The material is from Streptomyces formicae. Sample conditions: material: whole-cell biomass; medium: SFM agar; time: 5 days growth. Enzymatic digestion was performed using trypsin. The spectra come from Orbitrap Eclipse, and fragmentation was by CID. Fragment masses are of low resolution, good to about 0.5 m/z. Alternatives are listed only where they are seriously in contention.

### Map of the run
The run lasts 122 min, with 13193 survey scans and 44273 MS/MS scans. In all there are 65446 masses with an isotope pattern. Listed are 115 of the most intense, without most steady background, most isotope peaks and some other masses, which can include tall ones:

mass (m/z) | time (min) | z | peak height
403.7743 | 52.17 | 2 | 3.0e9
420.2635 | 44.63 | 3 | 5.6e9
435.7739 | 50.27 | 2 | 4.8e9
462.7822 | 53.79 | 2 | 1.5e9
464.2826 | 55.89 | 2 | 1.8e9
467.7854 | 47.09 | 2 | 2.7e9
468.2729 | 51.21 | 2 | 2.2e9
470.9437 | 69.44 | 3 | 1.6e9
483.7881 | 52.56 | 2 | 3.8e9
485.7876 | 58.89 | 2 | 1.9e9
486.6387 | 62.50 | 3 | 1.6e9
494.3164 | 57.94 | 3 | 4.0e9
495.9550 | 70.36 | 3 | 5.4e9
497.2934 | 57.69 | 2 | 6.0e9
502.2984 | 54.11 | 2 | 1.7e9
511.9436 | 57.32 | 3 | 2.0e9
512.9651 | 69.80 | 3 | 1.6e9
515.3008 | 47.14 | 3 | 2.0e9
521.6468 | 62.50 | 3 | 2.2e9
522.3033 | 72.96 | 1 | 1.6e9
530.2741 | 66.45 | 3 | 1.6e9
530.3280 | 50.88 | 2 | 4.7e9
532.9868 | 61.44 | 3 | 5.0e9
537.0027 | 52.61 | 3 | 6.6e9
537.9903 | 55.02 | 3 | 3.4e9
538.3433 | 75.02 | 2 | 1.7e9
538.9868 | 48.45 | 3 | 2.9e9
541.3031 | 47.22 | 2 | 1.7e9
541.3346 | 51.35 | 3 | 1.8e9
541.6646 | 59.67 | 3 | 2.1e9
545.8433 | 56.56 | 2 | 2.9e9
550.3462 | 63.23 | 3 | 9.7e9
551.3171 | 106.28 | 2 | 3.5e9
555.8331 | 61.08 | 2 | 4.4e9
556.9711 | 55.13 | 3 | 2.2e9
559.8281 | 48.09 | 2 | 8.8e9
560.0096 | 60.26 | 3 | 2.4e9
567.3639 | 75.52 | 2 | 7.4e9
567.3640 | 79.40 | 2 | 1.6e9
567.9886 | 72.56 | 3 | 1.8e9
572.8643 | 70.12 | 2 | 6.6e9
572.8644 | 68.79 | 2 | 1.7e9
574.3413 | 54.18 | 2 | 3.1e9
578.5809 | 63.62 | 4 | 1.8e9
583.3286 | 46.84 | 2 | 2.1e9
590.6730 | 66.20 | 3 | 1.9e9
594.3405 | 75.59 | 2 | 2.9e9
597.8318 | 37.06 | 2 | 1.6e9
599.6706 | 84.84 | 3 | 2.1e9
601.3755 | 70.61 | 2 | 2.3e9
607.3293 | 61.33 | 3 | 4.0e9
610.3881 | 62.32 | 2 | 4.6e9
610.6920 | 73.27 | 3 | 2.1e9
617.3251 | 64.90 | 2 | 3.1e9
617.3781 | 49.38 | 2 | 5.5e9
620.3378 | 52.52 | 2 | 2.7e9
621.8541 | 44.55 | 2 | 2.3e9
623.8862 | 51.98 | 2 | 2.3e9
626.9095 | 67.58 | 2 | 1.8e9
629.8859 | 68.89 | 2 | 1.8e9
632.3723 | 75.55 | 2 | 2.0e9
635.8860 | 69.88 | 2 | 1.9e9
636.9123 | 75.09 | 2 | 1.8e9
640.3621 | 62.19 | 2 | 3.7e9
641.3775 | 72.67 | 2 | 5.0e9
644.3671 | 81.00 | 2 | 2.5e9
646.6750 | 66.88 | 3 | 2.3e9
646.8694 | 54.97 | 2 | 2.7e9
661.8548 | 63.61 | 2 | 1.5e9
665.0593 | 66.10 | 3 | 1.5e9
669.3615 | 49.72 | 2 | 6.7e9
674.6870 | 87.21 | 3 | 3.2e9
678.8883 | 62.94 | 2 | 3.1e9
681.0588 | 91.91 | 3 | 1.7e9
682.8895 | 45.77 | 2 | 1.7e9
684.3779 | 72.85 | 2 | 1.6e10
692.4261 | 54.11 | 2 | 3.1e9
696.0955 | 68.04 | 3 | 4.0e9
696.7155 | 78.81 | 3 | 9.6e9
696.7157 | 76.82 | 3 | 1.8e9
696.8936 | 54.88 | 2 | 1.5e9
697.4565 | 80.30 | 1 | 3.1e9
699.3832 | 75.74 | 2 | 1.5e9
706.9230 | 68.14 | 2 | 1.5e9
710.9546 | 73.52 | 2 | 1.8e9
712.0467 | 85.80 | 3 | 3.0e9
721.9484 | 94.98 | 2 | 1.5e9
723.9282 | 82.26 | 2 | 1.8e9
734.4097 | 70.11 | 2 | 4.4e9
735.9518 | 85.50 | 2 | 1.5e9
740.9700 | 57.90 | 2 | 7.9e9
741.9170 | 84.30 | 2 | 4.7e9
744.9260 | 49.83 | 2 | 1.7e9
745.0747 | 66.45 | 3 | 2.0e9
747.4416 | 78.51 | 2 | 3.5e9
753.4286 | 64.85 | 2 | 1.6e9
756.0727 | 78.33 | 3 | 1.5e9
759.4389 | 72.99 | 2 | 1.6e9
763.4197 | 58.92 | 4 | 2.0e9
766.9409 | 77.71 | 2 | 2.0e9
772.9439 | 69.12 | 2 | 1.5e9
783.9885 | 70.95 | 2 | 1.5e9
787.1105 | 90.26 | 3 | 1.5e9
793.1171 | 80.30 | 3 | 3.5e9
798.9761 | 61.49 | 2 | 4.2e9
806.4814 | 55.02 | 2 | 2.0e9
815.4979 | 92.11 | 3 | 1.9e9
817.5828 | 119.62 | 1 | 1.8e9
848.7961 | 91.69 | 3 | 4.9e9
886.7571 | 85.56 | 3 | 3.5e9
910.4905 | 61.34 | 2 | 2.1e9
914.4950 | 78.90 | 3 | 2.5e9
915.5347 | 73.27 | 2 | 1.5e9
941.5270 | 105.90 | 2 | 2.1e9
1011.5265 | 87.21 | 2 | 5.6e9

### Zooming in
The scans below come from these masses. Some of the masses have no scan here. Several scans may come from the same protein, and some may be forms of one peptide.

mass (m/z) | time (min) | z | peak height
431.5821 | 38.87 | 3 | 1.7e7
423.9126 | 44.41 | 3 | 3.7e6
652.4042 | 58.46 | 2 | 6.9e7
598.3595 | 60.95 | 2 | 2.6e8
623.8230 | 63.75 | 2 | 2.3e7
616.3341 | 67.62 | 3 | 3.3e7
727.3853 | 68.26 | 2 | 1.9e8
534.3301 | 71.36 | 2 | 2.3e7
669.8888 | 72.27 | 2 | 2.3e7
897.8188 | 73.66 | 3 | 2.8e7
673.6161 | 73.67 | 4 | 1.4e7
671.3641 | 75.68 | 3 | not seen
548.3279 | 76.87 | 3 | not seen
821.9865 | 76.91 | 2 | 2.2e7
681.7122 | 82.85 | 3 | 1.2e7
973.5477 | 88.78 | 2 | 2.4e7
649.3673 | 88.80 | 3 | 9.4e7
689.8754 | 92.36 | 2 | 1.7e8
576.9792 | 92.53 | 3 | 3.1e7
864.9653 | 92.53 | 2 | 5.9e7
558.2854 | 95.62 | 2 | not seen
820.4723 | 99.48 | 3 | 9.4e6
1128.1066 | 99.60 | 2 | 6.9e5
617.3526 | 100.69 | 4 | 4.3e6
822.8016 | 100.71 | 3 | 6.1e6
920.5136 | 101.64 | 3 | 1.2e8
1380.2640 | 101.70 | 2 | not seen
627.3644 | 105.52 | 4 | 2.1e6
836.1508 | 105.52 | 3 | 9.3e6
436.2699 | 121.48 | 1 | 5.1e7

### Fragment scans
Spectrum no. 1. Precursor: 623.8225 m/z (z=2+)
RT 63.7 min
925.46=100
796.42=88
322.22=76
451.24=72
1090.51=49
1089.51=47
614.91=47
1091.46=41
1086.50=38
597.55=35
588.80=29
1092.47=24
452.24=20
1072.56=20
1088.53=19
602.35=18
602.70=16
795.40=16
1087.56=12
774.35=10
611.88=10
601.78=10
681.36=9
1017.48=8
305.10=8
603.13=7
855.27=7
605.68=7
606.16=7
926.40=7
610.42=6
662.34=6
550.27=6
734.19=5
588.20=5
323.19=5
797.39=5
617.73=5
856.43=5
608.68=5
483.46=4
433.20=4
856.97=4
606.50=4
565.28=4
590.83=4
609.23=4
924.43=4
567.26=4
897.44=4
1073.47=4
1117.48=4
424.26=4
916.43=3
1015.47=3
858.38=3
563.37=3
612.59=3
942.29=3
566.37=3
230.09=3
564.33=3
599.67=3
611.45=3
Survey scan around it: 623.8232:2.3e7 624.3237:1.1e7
Ranked matches:
1. [TMTpro]-FGTADEFR, probability 99%
Assignments: b6+ at 925.46, b5+ at 796.42, y2+ at 322.22, y3+ at 451.24, p-H2O++ at 614.91, b7+ at 1072.56, y7+ at 795.40, b4+ at 681.36, y2-NH3+ at 305.10, b6+ isotope at 926.40, b3+ at 610.42, b5+ isotope at 797.39, y3-H2O+ at 433.20, a6+ at 897.44, b7+ isotope at 1073.47, a1+ at 424.26, b3+ isotope at 611.45

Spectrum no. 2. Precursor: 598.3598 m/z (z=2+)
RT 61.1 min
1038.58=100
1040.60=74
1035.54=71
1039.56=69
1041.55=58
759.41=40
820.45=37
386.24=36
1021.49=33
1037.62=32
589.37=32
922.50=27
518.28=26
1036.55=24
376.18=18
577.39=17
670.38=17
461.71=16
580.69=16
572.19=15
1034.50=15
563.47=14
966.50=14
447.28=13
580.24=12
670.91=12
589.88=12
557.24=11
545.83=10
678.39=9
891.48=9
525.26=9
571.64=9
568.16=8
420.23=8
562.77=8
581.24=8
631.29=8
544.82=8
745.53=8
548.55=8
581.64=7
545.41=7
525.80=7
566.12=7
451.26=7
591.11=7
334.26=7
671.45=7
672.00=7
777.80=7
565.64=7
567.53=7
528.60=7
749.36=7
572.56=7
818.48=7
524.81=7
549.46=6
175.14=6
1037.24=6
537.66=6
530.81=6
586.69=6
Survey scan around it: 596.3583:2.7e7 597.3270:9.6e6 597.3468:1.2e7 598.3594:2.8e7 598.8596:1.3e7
Ranked matches:
1. [TMTpro]-AAALQYVR, probability 99%
Assignments: b5+ at 759.41, y7+ at 820.45, b7+ at 1021.49, p-H2O++ at 589.37, b6+ at 922.50, b3+ at 518.28, b1+ at 376.18, b2+ at 447.28, y5+ at 678.39, y3-NH3+ at 420.23, b4+ at 631.29, y6+ at 749.36, y1+ at 175.14

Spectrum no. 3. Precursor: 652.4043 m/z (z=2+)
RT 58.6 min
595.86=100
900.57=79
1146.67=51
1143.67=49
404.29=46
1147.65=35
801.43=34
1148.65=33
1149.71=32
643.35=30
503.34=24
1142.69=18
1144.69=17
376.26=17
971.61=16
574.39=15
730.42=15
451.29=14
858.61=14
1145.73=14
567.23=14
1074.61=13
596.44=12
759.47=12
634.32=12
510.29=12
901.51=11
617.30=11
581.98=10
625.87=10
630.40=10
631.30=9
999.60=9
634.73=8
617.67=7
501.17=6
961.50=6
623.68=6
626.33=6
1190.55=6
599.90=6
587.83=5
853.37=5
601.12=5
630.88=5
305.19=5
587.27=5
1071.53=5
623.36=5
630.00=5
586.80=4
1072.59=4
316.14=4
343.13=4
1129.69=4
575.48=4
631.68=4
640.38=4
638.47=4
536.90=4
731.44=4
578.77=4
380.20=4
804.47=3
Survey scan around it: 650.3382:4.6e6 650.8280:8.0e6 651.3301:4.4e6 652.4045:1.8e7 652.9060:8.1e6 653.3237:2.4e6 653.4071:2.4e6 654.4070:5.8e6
Ranked matches:
1. [TMTpro]-VVAGGAVITGR, probability 99%
Assignments: y10+ at 900.57, b1+ at 404.29, y9+ at 801.43, p-H2O++ at 643.35, b2+ at 503.34, a1+ at 376.26, b8+ at 971.61, b3+ at 574.39, y8+ at 730.42, b7+ at 858.61, b6+ at 759.47, y10+ isotope at 901.51, y3-NH3+ at 316.14, b10+ at 1129.69, b3+ isotope at 575.48

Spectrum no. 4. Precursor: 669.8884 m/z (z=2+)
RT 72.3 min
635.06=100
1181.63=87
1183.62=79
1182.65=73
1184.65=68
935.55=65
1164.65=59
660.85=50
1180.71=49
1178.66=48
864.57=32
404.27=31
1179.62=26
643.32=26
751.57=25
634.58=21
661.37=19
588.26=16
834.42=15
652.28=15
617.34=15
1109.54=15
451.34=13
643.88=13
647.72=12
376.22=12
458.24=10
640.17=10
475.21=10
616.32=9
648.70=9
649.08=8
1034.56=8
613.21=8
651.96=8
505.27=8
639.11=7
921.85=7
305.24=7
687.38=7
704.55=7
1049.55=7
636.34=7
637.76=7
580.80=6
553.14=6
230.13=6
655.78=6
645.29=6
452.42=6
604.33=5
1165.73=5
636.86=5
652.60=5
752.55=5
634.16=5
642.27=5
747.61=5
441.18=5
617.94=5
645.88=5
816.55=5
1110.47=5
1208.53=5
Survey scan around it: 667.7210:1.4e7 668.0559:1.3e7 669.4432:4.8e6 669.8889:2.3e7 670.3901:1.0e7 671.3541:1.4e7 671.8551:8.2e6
Ranked matches:
1. [TMTpro]-VTFVIGQDR, probability 99%
Assignments: y8+ at 935.55, b8+ at 1164.65, p-H2O++ at 660.85, b5+ at 864.57, b1+ at 404.27, b4+ at 751.57, y5+ at 588.26, y7+ at 834.42, b3+ at 652.28, a1+ at 376.22, y4-NH3+ at 458.24, y4+ at 475.21, b2+ at 505.27, y6+ at 687.38, b7+ at 1049.55, b8+ isotope at 1165.73, b4+ isotope at 752.55, y7-H2O+ at 816.55

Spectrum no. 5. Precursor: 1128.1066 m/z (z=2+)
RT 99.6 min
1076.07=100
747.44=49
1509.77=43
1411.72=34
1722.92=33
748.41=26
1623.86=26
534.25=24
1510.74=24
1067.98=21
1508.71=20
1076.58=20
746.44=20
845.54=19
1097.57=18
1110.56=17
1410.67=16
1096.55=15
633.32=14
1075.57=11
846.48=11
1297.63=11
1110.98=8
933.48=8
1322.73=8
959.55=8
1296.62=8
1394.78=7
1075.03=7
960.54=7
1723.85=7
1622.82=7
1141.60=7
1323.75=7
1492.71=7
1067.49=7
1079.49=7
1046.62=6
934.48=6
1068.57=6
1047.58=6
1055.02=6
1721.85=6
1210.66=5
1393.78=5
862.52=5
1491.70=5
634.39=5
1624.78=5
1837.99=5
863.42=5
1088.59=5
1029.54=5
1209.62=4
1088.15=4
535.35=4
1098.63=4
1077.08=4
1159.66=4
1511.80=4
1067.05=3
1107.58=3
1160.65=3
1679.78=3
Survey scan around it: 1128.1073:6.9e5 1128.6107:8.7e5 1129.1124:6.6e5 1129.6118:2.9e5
Ranked matches:
1. [TMTpro]-NDVLVNSIYADGLMSLAR, probability 99%
Assignments: y7+ at 747.44, y14+ at 1509.77, y7+ isotope at 748.41, b2+ at 534.25, y14+ isotope at 1510.74, b11+ at 1508.71, b4+ at 746.44, b5+ at 845.54, y13+ at 1410.67, y10+ at 1096.55, b3+ at 633.32, b5+ isotope at 846.48, y9+ at 933.48, b9+ at 1322.73, b6+ at 959.55, y12+ at 1296.62, y15+ at 1622.82, b8-H2O+ at 1141.60, b9+ isotope at 1323.75, y14-NH3+ at 1492.71, y10-NH3+ at 1079.49, b7+ at 1046.62, y16+ at 1721.85, b10+ at 1393.78, y8+ at 862.52, b3+ isotope at 634.39, b7-NH3+ at 1029.54, y11+ at 1209.62, b2+ isotope at 535.35, b8+ at 1159.66

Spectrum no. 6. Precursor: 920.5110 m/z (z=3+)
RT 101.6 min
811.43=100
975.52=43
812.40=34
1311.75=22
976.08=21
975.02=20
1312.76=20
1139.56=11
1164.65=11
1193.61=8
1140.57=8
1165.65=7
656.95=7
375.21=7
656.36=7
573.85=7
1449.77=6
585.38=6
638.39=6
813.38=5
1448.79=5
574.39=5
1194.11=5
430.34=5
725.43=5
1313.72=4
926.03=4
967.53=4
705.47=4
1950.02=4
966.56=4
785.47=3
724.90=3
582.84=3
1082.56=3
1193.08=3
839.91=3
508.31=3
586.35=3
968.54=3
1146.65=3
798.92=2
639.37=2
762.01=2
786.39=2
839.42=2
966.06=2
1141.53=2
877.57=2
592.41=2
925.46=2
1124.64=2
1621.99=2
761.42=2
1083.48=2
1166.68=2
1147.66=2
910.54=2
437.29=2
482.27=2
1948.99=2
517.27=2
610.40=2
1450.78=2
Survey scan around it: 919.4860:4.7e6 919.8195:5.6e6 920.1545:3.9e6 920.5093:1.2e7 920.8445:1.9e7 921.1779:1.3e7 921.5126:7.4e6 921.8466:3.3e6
Ranked matches:
1. [TMTpro]-STVLTASSLFPLVGDGVPEPIAER, probability 99%
Assignments: y7+ at 811.43, b17++ at 975.52, y7+ isotope at 812.40, b10+ at 1311.75, b10+ isotope at 1312.76, y11+ at 1139.56, b9+ at 1164.65, b21++ at 1193.61, y11+ isotope at 1140.57, b9+ isotope at 1165.65, y3+ at 375.21, y5+ at 585.38, y14+ at 1448.79, b3-H2O+ at 574.39, y9+ at 967.53, b4+ at 705.47, y14++ at 724.90, y10+ at 1082.56, y5+ isotope at 586.35, b9-H2O+ at 1146.65, y15++ at 798.92, b14++ at 839.42, b17-H2O++ at 966.06, b6+ at 877.57, b3+ at 592.41, b16++ at 925.46, y10+ isotope at 1083.48, b9-H2O+ isotope at 1147.66, y8+ at 910.54

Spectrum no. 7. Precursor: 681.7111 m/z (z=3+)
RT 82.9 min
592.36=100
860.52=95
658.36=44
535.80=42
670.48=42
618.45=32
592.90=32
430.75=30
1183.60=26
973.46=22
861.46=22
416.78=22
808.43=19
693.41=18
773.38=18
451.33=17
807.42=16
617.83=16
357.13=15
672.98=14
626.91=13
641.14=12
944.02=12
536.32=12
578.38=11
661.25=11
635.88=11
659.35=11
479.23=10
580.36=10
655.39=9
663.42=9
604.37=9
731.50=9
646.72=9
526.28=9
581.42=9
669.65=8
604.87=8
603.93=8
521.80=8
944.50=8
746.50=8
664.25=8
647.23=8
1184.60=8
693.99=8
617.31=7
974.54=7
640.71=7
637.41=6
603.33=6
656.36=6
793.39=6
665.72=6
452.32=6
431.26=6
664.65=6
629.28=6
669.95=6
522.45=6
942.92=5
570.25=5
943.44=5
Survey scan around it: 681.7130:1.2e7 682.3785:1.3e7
Ranked matches:
1. [TMTpro]-HTLGFPLLSDPEGTVR, probability 99%
Assignments: y11++ or b8++ at 592.36, b5+ at 860.52, y6+ at 658.36, b7++ at 535.80, y8++ or b5++ at 430.75, y11+ at 1183.60, y9+ at 973.46, b5+ isotope at 861.46, b10++ at 693.41, y7+ at 773.38, b4++ or y3-H2O+ at 357.13, b9-H2O++ at 626.91, b9++ at 635.88, y6+ isotope at 659.35, b6++ at 479.23, y11+ isotope at 1184.60, y9+ isotope at 974.54, y12++ at 665.72

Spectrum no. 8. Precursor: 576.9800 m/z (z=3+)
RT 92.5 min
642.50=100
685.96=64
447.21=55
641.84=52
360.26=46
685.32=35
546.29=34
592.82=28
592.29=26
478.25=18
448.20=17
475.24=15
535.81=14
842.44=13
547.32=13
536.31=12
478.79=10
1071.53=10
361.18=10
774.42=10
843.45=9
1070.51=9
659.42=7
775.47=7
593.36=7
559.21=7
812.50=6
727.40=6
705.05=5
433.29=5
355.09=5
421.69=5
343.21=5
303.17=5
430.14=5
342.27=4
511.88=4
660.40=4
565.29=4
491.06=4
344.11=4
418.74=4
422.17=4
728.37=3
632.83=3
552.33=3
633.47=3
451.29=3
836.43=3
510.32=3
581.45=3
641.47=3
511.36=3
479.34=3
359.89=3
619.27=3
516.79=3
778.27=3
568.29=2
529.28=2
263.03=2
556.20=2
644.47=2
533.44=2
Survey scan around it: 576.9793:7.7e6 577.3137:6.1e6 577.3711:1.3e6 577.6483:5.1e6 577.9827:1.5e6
Ranked matches:
1. [TMTpro]-GAFFDLDLVSGQR, probability 99%
Assignments: y4+ at 447.21, b9++ at 641.84, y3+ at 360.26, b10++ at 685.32, y5+ at 546.29, b8++ at 592.29, b6++ at 478.25, y4+ isotope at 448.20, b7++ at 535.81, b5+ at 842.44, y5+ isotope at 547.32, y3+ isotope at 361.18, y7+ at 774.42, b7+ at 1070.51, y6+ at 659.42, b4+ at 727.40, b2+ at 433.29, y3-NH3+ at 343.21, y2+ at 303.17, y6+ isotope at 660.40, b4+ isotope at 728.37, a3+ at 552.33, y5-NH3+ at 529.28

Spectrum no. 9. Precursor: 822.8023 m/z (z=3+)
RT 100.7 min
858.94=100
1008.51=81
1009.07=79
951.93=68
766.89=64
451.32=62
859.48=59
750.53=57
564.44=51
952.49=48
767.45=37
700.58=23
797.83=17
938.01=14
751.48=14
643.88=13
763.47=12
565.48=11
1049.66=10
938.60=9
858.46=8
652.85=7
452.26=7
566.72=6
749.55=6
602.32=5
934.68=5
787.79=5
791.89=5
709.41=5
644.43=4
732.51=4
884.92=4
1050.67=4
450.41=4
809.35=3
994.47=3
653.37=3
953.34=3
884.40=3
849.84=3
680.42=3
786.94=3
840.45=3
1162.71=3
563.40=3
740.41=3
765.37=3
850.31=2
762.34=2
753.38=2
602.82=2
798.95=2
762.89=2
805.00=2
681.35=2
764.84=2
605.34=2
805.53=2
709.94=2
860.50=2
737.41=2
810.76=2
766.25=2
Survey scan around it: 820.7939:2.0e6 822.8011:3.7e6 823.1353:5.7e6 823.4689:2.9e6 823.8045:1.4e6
Ranked matches:
1. [TMTpro]-AVEHVYEATLDLAWLK[TMTpro], probability 99%
Assignments: b13++ at 858.94, b15++ at 1008.51, b14++ at 951.93, b11++ at 766.89, y1+ at 451.32, y3+ at 750.53, y2+ at 564.44, b10-H2O++ at 700.58, y3+ isotope at 751.48, b9-H2O++ at 643.88, y2+ isotope at 565.48, y6+ at 1049.66, b9++ at 652.85, y1+ isotope at 452.26, b8++ at 602.32, y5+ at 934.68, b10++ at 709.41, y6+ isotope at 1050.67, b5+ at 840.45, y7+ at 1162.71

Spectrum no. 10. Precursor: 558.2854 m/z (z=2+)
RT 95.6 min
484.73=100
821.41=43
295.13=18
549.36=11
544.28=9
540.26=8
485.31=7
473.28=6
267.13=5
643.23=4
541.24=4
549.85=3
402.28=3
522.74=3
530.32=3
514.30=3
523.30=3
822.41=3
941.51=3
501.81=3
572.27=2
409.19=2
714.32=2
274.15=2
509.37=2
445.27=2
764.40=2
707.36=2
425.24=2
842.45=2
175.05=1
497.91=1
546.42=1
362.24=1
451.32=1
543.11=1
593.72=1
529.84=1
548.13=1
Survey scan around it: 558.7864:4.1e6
Ranked matches: unassigned

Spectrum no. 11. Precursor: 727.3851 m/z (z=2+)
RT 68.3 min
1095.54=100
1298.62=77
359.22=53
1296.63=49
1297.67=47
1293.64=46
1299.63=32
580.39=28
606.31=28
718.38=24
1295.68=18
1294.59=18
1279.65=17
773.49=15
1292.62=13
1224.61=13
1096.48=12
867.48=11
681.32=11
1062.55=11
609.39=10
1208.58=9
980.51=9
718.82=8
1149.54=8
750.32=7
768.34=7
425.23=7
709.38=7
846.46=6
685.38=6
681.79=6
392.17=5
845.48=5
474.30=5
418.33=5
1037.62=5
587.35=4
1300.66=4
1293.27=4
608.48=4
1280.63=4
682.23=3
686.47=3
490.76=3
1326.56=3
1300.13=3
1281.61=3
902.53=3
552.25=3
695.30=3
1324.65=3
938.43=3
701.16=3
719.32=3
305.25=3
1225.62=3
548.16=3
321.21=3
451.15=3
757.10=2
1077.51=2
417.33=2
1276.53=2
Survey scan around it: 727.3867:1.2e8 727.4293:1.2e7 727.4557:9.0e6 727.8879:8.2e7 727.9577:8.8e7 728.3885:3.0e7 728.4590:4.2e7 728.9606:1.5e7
Ranked matches:
1. [TMTpro]-SC[Carbamidomethyl]ESVLDLAR, probability 99%
Assignments: b7+ at 1095.54, y3+ at 359.22, p-H2O++ at 718.38, b9+ at 1279.65, y7+ at 773.49, b7+ isotope at 1096.48, b5+ at 867.48, b3+ at 681.32, y9+ at 1062.55, b8+ at 1208.58, b6+ at 980.51, b4-H2O+ at 750.32, b4+ at 768.34, b1+ at 392.17, y4+ at 474.30, y5+ at 587.35, b9+ isotope at 1280.63, y8+ at 902.53, b2+ at 552.25, b7-H2O+ at 1077.51

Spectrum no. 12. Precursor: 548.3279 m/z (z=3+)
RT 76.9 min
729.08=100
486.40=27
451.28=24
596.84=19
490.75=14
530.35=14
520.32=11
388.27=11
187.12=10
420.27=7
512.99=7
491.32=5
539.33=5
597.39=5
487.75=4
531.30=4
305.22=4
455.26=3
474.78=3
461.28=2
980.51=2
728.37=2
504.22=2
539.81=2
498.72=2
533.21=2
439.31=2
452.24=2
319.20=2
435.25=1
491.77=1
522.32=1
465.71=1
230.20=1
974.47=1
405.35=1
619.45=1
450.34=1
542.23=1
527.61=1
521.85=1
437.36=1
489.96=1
Ranked matches:
1. [TMTpro]-MSLSDAALVK[TMTpro], probability 90%
Assignments: y1+ at 451.28, b9++ at 596.84, b7++ at 490.75, b6++ at 455.26, y6++ at 461.28, b7+ at 980.51, y1+ isotope at 452.24

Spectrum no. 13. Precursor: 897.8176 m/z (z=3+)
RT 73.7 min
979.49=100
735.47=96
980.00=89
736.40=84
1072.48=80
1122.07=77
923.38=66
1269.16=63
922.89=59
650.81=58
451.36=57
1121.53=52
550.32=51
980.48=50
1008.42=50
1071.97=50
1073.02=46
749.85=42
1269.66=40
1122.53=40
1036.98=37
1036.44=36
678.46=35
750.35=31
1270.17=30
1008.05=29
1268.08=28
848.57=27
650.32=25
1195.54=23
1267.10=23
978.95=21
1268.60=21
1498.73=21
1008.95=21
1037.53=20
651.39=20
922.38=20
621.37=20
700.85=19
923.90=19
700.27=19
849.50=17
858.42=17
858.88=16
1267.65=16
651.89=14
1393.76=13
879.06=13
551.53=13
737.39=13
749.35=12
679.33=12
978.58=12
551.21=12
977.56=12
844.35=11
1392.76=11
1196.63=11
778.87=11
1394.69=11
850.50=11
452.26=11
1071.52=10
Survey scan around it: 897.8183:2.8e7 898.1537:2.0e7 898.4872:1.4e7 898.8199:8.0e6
Ranked matches:
1. [TMTpro]-FRPYTNTDVVGC[Carbamidomethyl]ELGGAVK[TMTpro], probability 99%
Assignments: b14++ at 979.49, y5+ at 735.47, b13++ at 922.89, b8++ at 650.81, y1+ at 451.36, b18++ at 1121.53, y2+ at 550.32, b17++ at 1071.97, b10++ at 749.85, b16++ at 1036.44, y4+ at 678.46, y6+ at 848.57, y3+ at 621.37, b9++ at 700.27, y6+ isotope at 849.50, b12++ at 858.42, y4+ isotope at 679.33, y2+ isotope at 551.21, y7+ at 977.56, y11+ at 1392.76

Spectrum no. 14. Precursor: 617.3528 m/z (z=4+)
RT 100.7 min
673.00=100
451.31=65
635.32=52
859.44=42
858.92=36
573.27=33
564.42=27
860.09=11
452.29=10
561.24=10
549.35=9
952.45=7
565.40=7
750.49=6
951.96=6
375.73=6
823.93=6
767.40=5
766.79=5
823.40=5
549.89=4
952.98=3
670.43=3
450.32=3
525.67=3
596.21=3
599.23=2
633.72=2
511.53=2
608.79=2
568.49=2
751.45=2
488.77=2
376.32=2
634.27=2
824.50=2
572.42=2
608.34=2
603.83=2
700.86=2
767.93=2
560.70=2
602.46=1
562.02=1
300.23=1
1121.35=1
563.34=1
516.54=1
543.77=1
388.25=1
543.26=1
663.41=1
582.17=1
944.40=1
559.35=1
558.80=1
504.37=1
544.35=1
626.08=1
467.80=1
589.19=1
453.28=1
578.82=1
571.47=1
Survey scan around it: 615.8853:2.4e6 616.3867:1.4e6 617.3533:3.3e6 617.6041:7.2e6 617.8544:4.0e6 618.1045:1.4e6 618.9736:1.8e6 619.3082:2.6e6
The same neutral mass as scan 9, in a different charge state and at about the same time. Shared peaks include scan 9's b11++, b14++, y1+, y2+ and y3+.
Ranked matches:
1. [TMTpro]-AVEHVYEATLDLAWLK[TMTpro], probability 99%
Assignments: y1+ at 451.31, b13++ at 859.44, y2+ at 564.42, y1+ isotope at 452.29, y2+ isotope at 565.40, y3+ at 750.49, b14++ at 951.96, y3++ at 375.73, b11++ at 766.79, y3+ isotope at 751.45

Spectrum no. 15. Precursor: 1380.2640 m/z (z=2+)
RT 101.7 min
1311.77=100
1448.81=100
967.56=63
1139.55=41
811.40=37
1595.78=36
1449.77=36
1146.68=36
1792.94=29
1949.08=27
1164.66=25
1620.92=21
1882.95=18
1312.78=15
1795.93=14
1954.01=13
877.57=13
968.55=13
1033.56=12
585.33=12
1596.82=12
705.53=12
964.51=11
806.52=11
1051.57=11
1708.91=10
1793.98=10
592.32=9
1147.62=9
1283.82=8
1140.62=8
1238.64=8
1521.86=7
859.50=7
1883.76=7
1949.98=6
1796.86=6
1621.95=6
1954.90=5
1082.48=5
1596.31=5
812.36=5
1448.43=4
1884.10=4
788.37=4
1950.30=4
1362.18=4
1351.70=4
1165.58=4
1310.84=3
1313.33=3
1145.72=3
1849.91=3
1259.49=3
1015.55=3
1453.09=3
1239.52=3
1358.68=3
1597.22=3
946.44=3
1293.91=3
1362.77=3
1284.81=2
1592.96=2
The same neutral mass as scan 6, at another charge and at about the same time. Recurring here: scan 6's b9+, b10+, y5+, y7+, y9+, y10+, y11+ and y14+.
Ranked matches:
1. [TMTpro]-STVLTASSLFPLVGDGVPEPIAER, probability 99%
Assignments: b10+ at 1311.77, y14+ at 1448.81, y9+ at 967.56, y11+ at 1139.55, y7+ at 811.40, y15+ at 1595.78, y14+ isotope at 1449.77, b9-H2O+ at 1146.68, b15+ at 1792.94, b17+ at 1949.08, b9+ at 1164.66, b13+ at 1620.92, y18+ at 1882.95, b10+ isotope at 1312.78, y17+ at 1795.93, y19+ at 1954.01, b6+ at 877.57, y9+ isotope at 968.55, b8-H2O+ at 1033.56, y5+ at 585.33, b4+ at 705.53, b7+ at 964.51, b5+ at 806.52, b8+ at 1051.57, y16+ at 1708.91, b15+ isotope at 1793.98, b3+ at 592.32, b9-H2O+ isotope at 1147.62, a10+ at 1283.82, y11+ isotope at 1140.62, y12+ at 1238.64, b12+ at 1521.86, b6-H2O+ at 859.50, y18+ isotope at 1883.76, b17+ isotope at 1949.98, y17+ isotope at 1796.86, b13+ isotope at 1621.95, y19+ isotope at 1954.90, y10+ at 1082.48, y7+ isotope at 812.36, b5-H2O+ at 788.37, y13+ at 1351.70, b9+ isotope at 1165.58, b16+ at 1849.91, y12+ isotope at 1239.52, b7-H2O+ at 946.44, a13+ at 1592.96

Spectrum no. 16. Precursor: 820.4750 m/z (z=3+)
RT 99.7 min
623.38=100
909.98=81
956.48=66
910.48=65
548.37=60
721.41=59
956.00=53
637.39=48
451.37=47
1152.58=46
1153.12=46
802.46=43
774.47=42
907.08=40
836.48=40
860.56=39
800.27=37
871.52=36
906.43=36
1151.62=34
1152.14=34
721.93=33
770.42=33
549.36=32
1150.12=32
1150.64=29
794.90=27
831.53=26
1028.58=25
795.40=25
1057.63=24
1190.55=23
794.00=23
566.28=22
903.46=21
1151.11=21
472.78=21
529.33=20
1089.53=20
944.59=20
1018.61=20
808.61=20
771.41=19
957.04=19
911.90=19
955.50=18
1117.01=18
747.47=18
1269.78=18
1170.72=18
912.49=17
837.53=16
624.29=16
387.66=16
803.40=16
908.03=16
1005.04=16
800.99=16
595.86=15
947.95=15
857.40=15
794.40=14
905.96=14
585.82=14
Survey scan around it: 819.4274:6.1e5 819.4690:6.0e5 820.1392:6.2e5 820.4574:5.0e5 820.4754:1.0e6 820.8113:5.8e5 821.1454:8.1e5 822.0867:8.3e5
Ranked matches:
1. [TMTpro]-VLAEGGLLIVTWEHGEK[TMTpro], probability 99%
Assignments: y3+ at 637.39, y1+ at 451.37, y4+ or b5+ at 774.47, b6+ at 831.53, y16++ at 1028.58, b8+ at 1057.63, y7+ at 1190.55, y5+ at 903.46, b8++ at 529.33, y6+ at 1089.53, b7+ at 944.59, b14++ at 911.90, b10+ at 1269.78, b9+ at 1170.72, b16++ at 1005.04, y7++ at 595.86, b9++ at 585.82

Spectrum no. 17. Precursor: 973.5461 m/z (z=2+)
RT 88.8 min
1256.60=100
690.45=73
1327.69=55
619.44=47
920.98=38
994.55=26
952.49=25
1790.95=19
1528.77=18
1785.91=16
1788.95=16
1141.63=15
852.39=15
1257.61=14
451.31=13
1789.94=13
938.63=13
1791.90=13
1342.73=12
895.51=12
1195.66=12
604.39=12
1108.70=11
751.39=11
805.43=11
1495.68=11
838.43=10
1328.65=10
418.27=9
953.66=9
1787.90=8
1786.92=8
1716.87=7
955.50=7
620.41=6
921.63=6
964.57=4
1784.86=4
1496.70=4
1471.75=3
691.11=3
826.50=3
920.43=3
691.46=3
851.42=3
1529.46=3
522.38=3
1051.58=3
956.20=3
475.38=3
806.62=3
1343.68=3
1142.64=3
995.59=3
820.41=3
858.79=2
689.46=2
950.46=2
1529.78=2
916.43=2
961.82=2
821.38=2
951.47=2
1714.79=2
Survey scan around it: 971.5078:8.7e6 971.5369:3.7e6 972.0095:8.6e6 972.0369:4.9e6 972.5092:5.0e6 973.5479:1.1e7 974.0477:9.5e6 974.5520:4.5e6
Ranked matches:
1. [TMTpro]-LGEFSGVFDAPAK[TMTpro], probability 99%
Assignments: b9+ at 1256.60, y4+ at 690.45, b10+ at 1327.69, y3+ at 619.44, b7+ at 994.55, y6+ at 952.49, y12+ at 1528.77, b8+ at 1141.63, b9+ isotope at 1257.61, y1+ at 451.31, y10+ at 1342.73, b6+ at 895.51, y9+ at 1195.66, b3+ at 604.39, y8+ at 1108.70, b4+ at 751.39, y5+ at 805.43, b12+ at 1495.68, b5+ at 838.43, b10+ isotope at 1328.65, b1+ at 418.27, y6+ isotope at 953.66, y3+ isotope at 620.41, p-H2O++ at 964.57, b12+ isotope at 1496.70, y11+ at 1471.75, y2+ at 522.38, y7+ at 1051.58, b2+ at 475.38, y5+ isotope at 806.62, y10+ isotope at 1343.68, b8+ isotope at 1142.64, b7+ isotope at 995.59, b5-H2O+ at 820.41

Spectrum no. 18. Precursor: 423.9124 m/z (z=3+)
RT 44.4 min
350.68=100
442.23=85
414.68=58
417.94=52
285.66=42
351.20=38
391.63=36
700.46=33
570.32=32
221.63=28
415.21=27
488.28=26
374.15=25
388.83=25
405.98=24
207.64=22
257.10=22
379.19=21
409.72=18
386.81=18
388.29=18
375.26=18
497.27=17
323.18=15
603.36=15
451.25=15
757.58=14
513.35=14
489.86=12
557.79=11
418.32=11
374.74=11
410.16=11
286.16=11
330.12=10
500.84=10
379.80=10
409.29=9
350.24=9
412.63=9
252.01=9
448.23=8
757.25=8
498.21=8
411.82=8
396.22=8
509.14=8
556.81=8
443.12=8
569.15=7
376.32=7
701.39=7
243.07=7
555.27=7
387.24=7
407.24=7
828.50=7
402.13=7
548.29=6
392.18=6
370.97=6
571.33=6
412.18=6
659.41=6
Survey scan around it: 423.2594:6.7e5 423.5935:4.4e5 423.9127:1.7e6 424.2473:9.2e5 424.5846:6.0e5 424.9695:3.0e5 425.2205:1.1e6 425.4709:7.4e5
Ranked matches:
1. [TMTpro]-HAGPDLTVR, probability 99%
Assignments: y6++ at 350.68, b1+ at 442.23, y8++ at 414.68, p-H2O+++ at 417.94, b3++ at 285.66, b5++ at 391.63, y6+ at 700.46, b3+ at 570.32, b1++ at 221.63, y4+ at 488.28, b2++ or y2-NH3+ at 257.10, y7++ at 379.19, y3+ at 375.26, y5+ at 603.36, b2+ at 513.35, b7-H2O++ at 489.86, b6++ at 448.23, b1+ isotope at 443.12, y6+ isotope at 701.39, y8+ at 828.50, b8++ at 548.29, b3+ isotope at 571.33

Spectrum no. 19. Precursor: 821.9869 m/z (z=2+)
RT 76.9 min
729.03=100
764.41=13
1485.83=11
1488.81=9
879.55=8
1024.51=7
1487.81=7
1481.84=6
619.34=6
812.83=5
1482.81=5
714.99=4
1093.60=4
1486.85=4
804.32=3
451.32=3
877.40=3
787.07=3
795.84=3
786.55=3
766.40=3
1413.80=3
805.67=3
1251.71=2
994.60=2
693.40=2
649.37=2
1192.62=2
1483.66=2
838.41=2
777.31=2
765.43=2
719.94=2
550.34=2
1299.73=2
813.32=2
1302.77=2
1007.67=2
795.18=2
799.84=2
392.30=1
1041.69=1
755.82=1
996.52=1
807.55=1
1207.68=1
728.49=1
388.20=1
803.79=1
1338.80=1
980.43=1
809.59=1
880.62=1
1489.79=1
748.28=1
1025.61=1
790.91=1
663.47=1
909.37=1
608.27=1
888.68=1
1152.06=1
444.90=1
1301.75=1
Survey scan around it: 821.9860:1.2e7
Ranked matches:
1. [TMTpro]-MSLSDAALVK[TMTpro], probability 90%
Assignments: b3-NH3+ at 619.34, b8+ at 1093.60, y1+ at 451.32, y5+ at 805.67, b9+ at 1192.62

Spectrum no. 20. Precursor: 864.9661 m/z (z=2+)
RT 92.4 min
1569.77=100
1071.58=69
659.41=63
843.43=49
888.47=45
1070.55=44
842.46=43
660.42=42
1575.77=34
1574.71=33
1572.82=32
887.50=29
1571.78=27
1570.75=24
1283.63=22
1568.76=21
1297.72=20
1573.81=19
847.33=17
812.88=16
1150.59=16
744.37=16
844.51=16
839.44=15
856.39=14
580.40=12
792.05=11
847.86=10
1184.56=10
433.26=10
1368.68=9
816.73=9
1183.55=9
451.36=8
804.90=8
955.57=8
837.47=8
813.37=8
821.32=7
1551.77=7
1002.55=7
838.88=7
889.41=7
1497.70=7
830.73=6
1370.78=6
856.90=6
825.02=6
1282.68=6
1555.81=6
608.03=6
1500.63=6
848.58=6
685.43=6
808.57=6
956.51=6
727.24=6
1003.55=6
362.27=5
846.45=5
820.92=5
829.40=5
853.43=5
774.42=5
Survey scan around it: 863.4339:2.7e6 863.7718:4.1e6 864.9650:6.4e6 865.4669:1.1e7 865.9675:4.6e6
The same neutral mass as scan 8, in a different charge state and at about the same time. Shared peaks include that scan's b2+, b4+, b5+, b7+, y6+ and y7+.
Ranked matches:
1. [TMTpro]-GAFFDLDLVSGQR, probability 99%
Assignments: y6+ at 659.41, b7+ at 1070.55, b5+ at 842.46, y8+ at 887.50, b3+ at 580.40, b2+ at 433.26, b8+ at 1183.55, b6+ at 955.57, y9+ at 1002.55, b9+ at 1282.68, b6+ isotope at 956.51, b4+ at 727.24, b1+ at 362.27, y7+ at 774.42

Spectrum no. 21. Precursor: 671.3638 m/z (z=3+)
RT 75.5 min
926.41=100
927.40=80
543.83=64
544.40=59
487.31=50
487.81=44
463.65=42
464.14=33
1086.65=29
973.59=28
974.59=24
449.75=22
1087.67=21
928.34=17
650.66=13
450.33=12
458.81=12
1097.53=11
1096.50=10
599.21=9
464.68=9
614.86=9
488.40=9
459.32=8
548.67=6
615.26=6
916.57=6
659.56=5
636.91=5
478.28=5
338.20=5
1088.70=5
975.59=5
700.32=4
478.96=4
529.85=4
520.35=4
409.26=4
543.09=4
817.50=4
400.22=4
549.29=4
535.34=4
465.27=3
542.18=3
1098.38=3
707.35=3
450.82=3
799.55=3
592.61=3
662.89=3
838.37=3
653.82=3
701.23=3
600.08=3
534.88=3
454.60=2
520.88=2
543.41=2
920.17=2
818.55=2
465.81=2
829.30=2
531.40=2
Ranked matches:
1. [TMTpro]-ILQGTVGIPETGGM[Oxidation]YR, probability 99%
Assignments: y8+ at 926.41, b8++ at 543.83, b7++ at 487.31, y8++ at 463.65, b8+ at 1086.65, b7+ at 973.59, b8+ isotope at 1087.67, b6++ at 458.81, y10+ at 1096.50, y5+ at 599.21, b6+ at 916.57, b3+ at 659.56, y2+ at 338.20, y6+ at 700.32, y9++ at 520.35, b5+ at 817.50, y4+ at 542.18, b5-H2O+ at 799.55, y5+ isotope at 600.08, b5+ isotope at 818.55, y7+ at 829.30, b2+ at 531.40

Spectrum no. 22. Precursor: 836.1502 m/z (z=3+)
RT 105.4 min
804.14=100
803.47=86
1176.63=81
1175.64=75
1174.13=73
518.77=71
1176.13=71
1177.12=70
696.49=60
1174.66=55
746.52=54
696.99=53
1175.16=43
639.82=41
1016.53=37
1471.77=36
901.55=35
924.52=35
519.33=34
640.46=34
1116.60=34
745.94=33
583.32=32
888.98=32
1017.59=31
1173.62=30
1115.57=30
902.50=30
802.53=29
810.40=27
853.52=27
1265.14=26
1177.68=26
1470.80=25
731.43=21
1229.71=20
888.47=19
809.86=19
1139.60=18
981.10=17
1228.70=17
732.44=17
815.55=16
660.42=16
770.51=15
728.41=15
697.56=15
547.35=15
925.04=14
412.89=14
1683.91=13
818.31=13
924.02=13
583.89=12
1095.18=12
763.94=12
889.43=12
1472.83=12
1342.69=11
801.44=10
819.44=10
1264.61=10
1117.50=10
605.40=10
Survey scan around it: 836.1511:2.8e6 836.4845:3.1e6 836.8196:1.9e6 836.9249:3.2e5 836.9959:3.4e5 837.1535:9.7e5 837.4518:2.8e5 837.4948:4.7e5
Ranked matches:
1. [TMTpro]-SK[TMTpro]PDELLVDVAALVESGR, probability 99%
Assignments: b9++ at 803.47, b4++ at 518.77, b7++ at 696.49, b6++ at 639.82, y10+ at 1016.53, y9+ at 901.55, b12++ at 924.52, b8++ at 745.94, b5++ at 583.32, b11++ at 888.98, y11+ at 1115.57, y8+ at 802.53, y14+ at 1470.80, y7+ at 731.43, y12+ at 1228.70, y6+ at 660.42, y5+ at 547.35, b2++ at 412.89

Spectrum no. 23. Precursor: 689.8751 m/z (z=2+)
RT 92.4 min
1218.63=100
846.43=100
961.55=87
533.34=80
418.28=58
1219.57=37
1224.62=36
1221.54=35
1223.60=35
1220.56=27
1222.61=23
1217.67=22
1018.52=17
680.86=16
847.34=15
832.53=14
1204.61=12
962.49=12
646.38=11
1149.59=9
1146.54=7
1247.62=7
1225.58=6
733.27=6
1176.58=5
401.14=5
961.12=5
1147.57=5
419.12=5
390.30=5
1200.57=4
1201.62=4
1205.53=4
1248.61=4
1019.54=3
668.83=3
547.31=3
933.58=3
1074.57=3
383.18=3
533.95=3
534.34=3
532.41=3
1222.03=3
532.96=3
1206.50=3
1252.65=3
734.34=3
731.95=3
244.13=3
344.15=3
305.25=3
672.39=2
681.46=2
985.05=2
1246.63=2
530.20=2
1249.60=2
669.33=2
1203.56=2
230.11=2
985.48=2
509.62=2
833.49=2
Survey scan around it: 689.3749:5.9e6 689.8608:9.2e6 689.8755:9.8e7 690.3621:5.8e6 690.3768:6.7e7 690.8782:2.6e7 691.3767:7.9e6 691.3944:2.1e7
Ranked matches:
1. [TMTpro]-IDLWEGWR, probability 99%
Assignments: y6+ at 846.43, y7+ or b5+ at 961.55, b2+ at 533.34, y3+ or b1+ at 418.28, b6+ at 1018.52, p-H2O++ at 680.86, y6+ isotope at 847.34, b4+ at 832.53, b7+ at 1204.61, b3+ at 646.38, y5+ at 733.27, y3-NH3+ at 401.14, a1+ at 390.30, b7+ isotope at 1205.53, b6+ isotope at 1019.54, y4+ at 547.31, a5+ at 933.58, y5+ isotope at 734.34, y2-NH3+ at 344.15, y4-NH3+ at 530.20, b4+ isotope at 833.49

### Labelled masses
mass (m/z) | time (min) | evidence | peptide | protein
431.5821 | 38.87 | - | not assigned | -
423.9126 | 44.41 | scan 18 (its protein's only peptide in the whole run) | [TMTpro]-HAGPDLTVR | histidine kinase (A0A291Q7Y7) (rests on one peptide)
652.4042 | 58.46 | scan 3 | [TMTpro]-VVAGGAVITGR | Uncharacterized protein (A0A291QJF8)
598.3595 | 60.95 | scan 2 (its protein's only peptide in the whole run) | [TMTpro]-AAALQYVR | DUF2277 domain-containing protein (A0ABY3WVP2) (rests on one peptide)
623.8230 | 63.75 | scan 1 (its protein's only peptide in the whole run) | [TMTpro]-FGTADEFR | pcaC (rests on one peptide)
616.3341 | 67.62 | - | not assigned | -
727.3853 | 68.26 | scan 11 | [TMTpro]-SC[Carbamidomethyl]ESVLDLAR | gpsA
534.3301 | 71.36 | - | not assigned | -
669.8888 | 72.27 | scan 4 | [TMTpro]-VTFVIGQDR | thioredoxin-dependent peroxiredoxin (A0A291QMF8)
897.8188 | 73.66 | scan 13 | [TMTpro]-FRPYTNTDVVGC[Carbamidomethyl]ELGGAVK[TMTpro] | gpsA
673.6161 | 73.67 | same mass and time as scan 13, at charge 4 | [TMTpro]-FRPYTNTDVVGC[Carbamidomethyl]ELGGAVK[TMTpro] | gpsA
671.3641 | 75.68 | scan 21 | [TMTpro]-ILQGTVGIPETGGM[Oxidation]YR | Uncharacterized protein (A0A291QJF8)
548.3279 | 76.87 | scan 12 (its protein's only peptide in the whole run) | [TMTpro]-MSLSDAALVK[TMTpro] | nicotinate-nucleotide diphosphorylase (carboxylating) (A0ABY3WFX8) (rests on one peptide)
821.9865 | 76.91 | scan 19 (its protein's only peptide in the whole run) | [TMTpro]-MSLSDAALVK[TMTpro] | nicotinate-nucleotide diphosphorylase (carboxylating) (A0ABY3WFX8) (rests on one peptide)
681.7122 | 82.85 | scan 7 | [TMTpro]-HTLGFPLLSDPEGTVR | thioredoxin-dependent peroxiredoxin (A0A291QMF8)
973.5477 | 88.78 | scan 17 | [TMTpro]-LGEFSGVFDAPAK[TMTpro] | Uncharacterized protein (A0A291QJF8)
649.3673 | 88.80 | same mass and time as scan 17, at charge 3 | [TMTpro]-LGEFSGVFDAPAK[TMTpro] | Uncharacterized protein (A0A291QJF8)
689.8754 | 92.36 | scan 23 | [TMTpro]-IDLWEGWR | Mannosylglycerate hydrolase MGH1-like glycoside hydrolase domain-containing protein (A0A291Q1W1)
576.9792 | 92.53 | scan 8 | [TMTpro]-GAFFDLDLVSGQR | Mannosylglycerate hydrolase MGH1-like glycoside hydrolase domain-containing protein (A0A291Q1W1)
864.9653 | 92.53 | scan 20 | [TMTpro]-GAFFDLDLVSGQR | Mannosylglycerate hydrolase MGH1-like glycoside hydrolase domain-containing protein (A0A291Q1W1)
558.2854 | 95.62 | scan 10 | not assigned | -
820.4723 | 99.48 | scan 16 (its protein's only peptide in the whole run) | [TMTpro]-VLAEGGLLIVTWEHGEK[TMTpro] | Integral membrane protein related to pyrimidine synthesis (A0A291Q462) (rests on one peptide)
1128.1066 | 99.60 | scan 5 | [TMTpro]-NDVLVNSIYADGLMSLAR | Mannosylglycerate hydrolase MGH1-like glycoside hydrolase domain-containing protein (A0A291Q1W1)
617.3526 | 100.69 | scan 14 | [TMTpro]-AVEHVYEATLDLAWLK[TMTpro] | Mannosylglycerate hydrolase MGH1-like glycoside hydrolase domain-containing protein (A0A291Q1W1)
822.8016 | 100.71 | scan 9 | [TMTpro]-AVEHVYEATLDLAWLK[TMTpro] | Mannosylglycerate hydrolase MGH1-like glycoside hydrolase domain-containing protein (A0A291Q1W1)
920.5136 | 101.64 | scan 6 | [TMTpro]-STVLTASSLFPLVGDGVPEPIAER | Mannosylglycerate hydrolase MGH1-like glycoside hydrolase domain-containing protein (A0A291Q1W1)
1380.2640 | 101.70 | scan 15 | [TMTpro]-STVLTASSLFPLVGDGVPEPIAER | Mannosylglycerate hydrolase MGH1-like glycoside hydrolase domain-containing protein (A0A291Q1W1)
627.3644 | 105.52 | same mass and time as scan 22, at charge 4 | [TMTpro]-SK[TMTpro]PDELLVDVAALVESGR | Uncharacterized protein (A0A291QJF8)
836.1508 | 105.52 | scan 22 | [TMTpro]-SK[TMTpro]PDELLVDVAALVESGR | Uncharacterized protein (A0A291QJF8)
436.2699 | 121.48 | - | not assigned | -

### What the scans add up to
- Scans 3, 17, 21 and 22: 4 peptides of Uncharacterized protein (KY5_6639c, A0A291QJF8). These scans cover residues 6-23, 31-41, 62-74 and 89-104 of its 123 residues.
- Scans 4 and 7: 2 peptides of thioredoxin-dependent peroxiredoxin (KY5_7871, A0A291QMF8). These scans cover residues 87-102 and 119-127 of its 156 residues.
- Scans 5, 6, 8, 9, 14, 15, 20 and 23: 5 peptides of Mannosylglycerate hydrolase MGH1-like glycoside hydrolase domain-containing protein (KY5_0712, A0A291Q1W1). These scans cover residues 101-108, 120-135, 224-241 and 277-313 of its 451 residues.
- Scans 11 and 13: 2 peptides of Glycerol-3-phosphate dehydrogenase [NAD(P)+] (gpsA, A0A291QH40). These scans cover residues 182-200 and 294-303 of its 342 residues.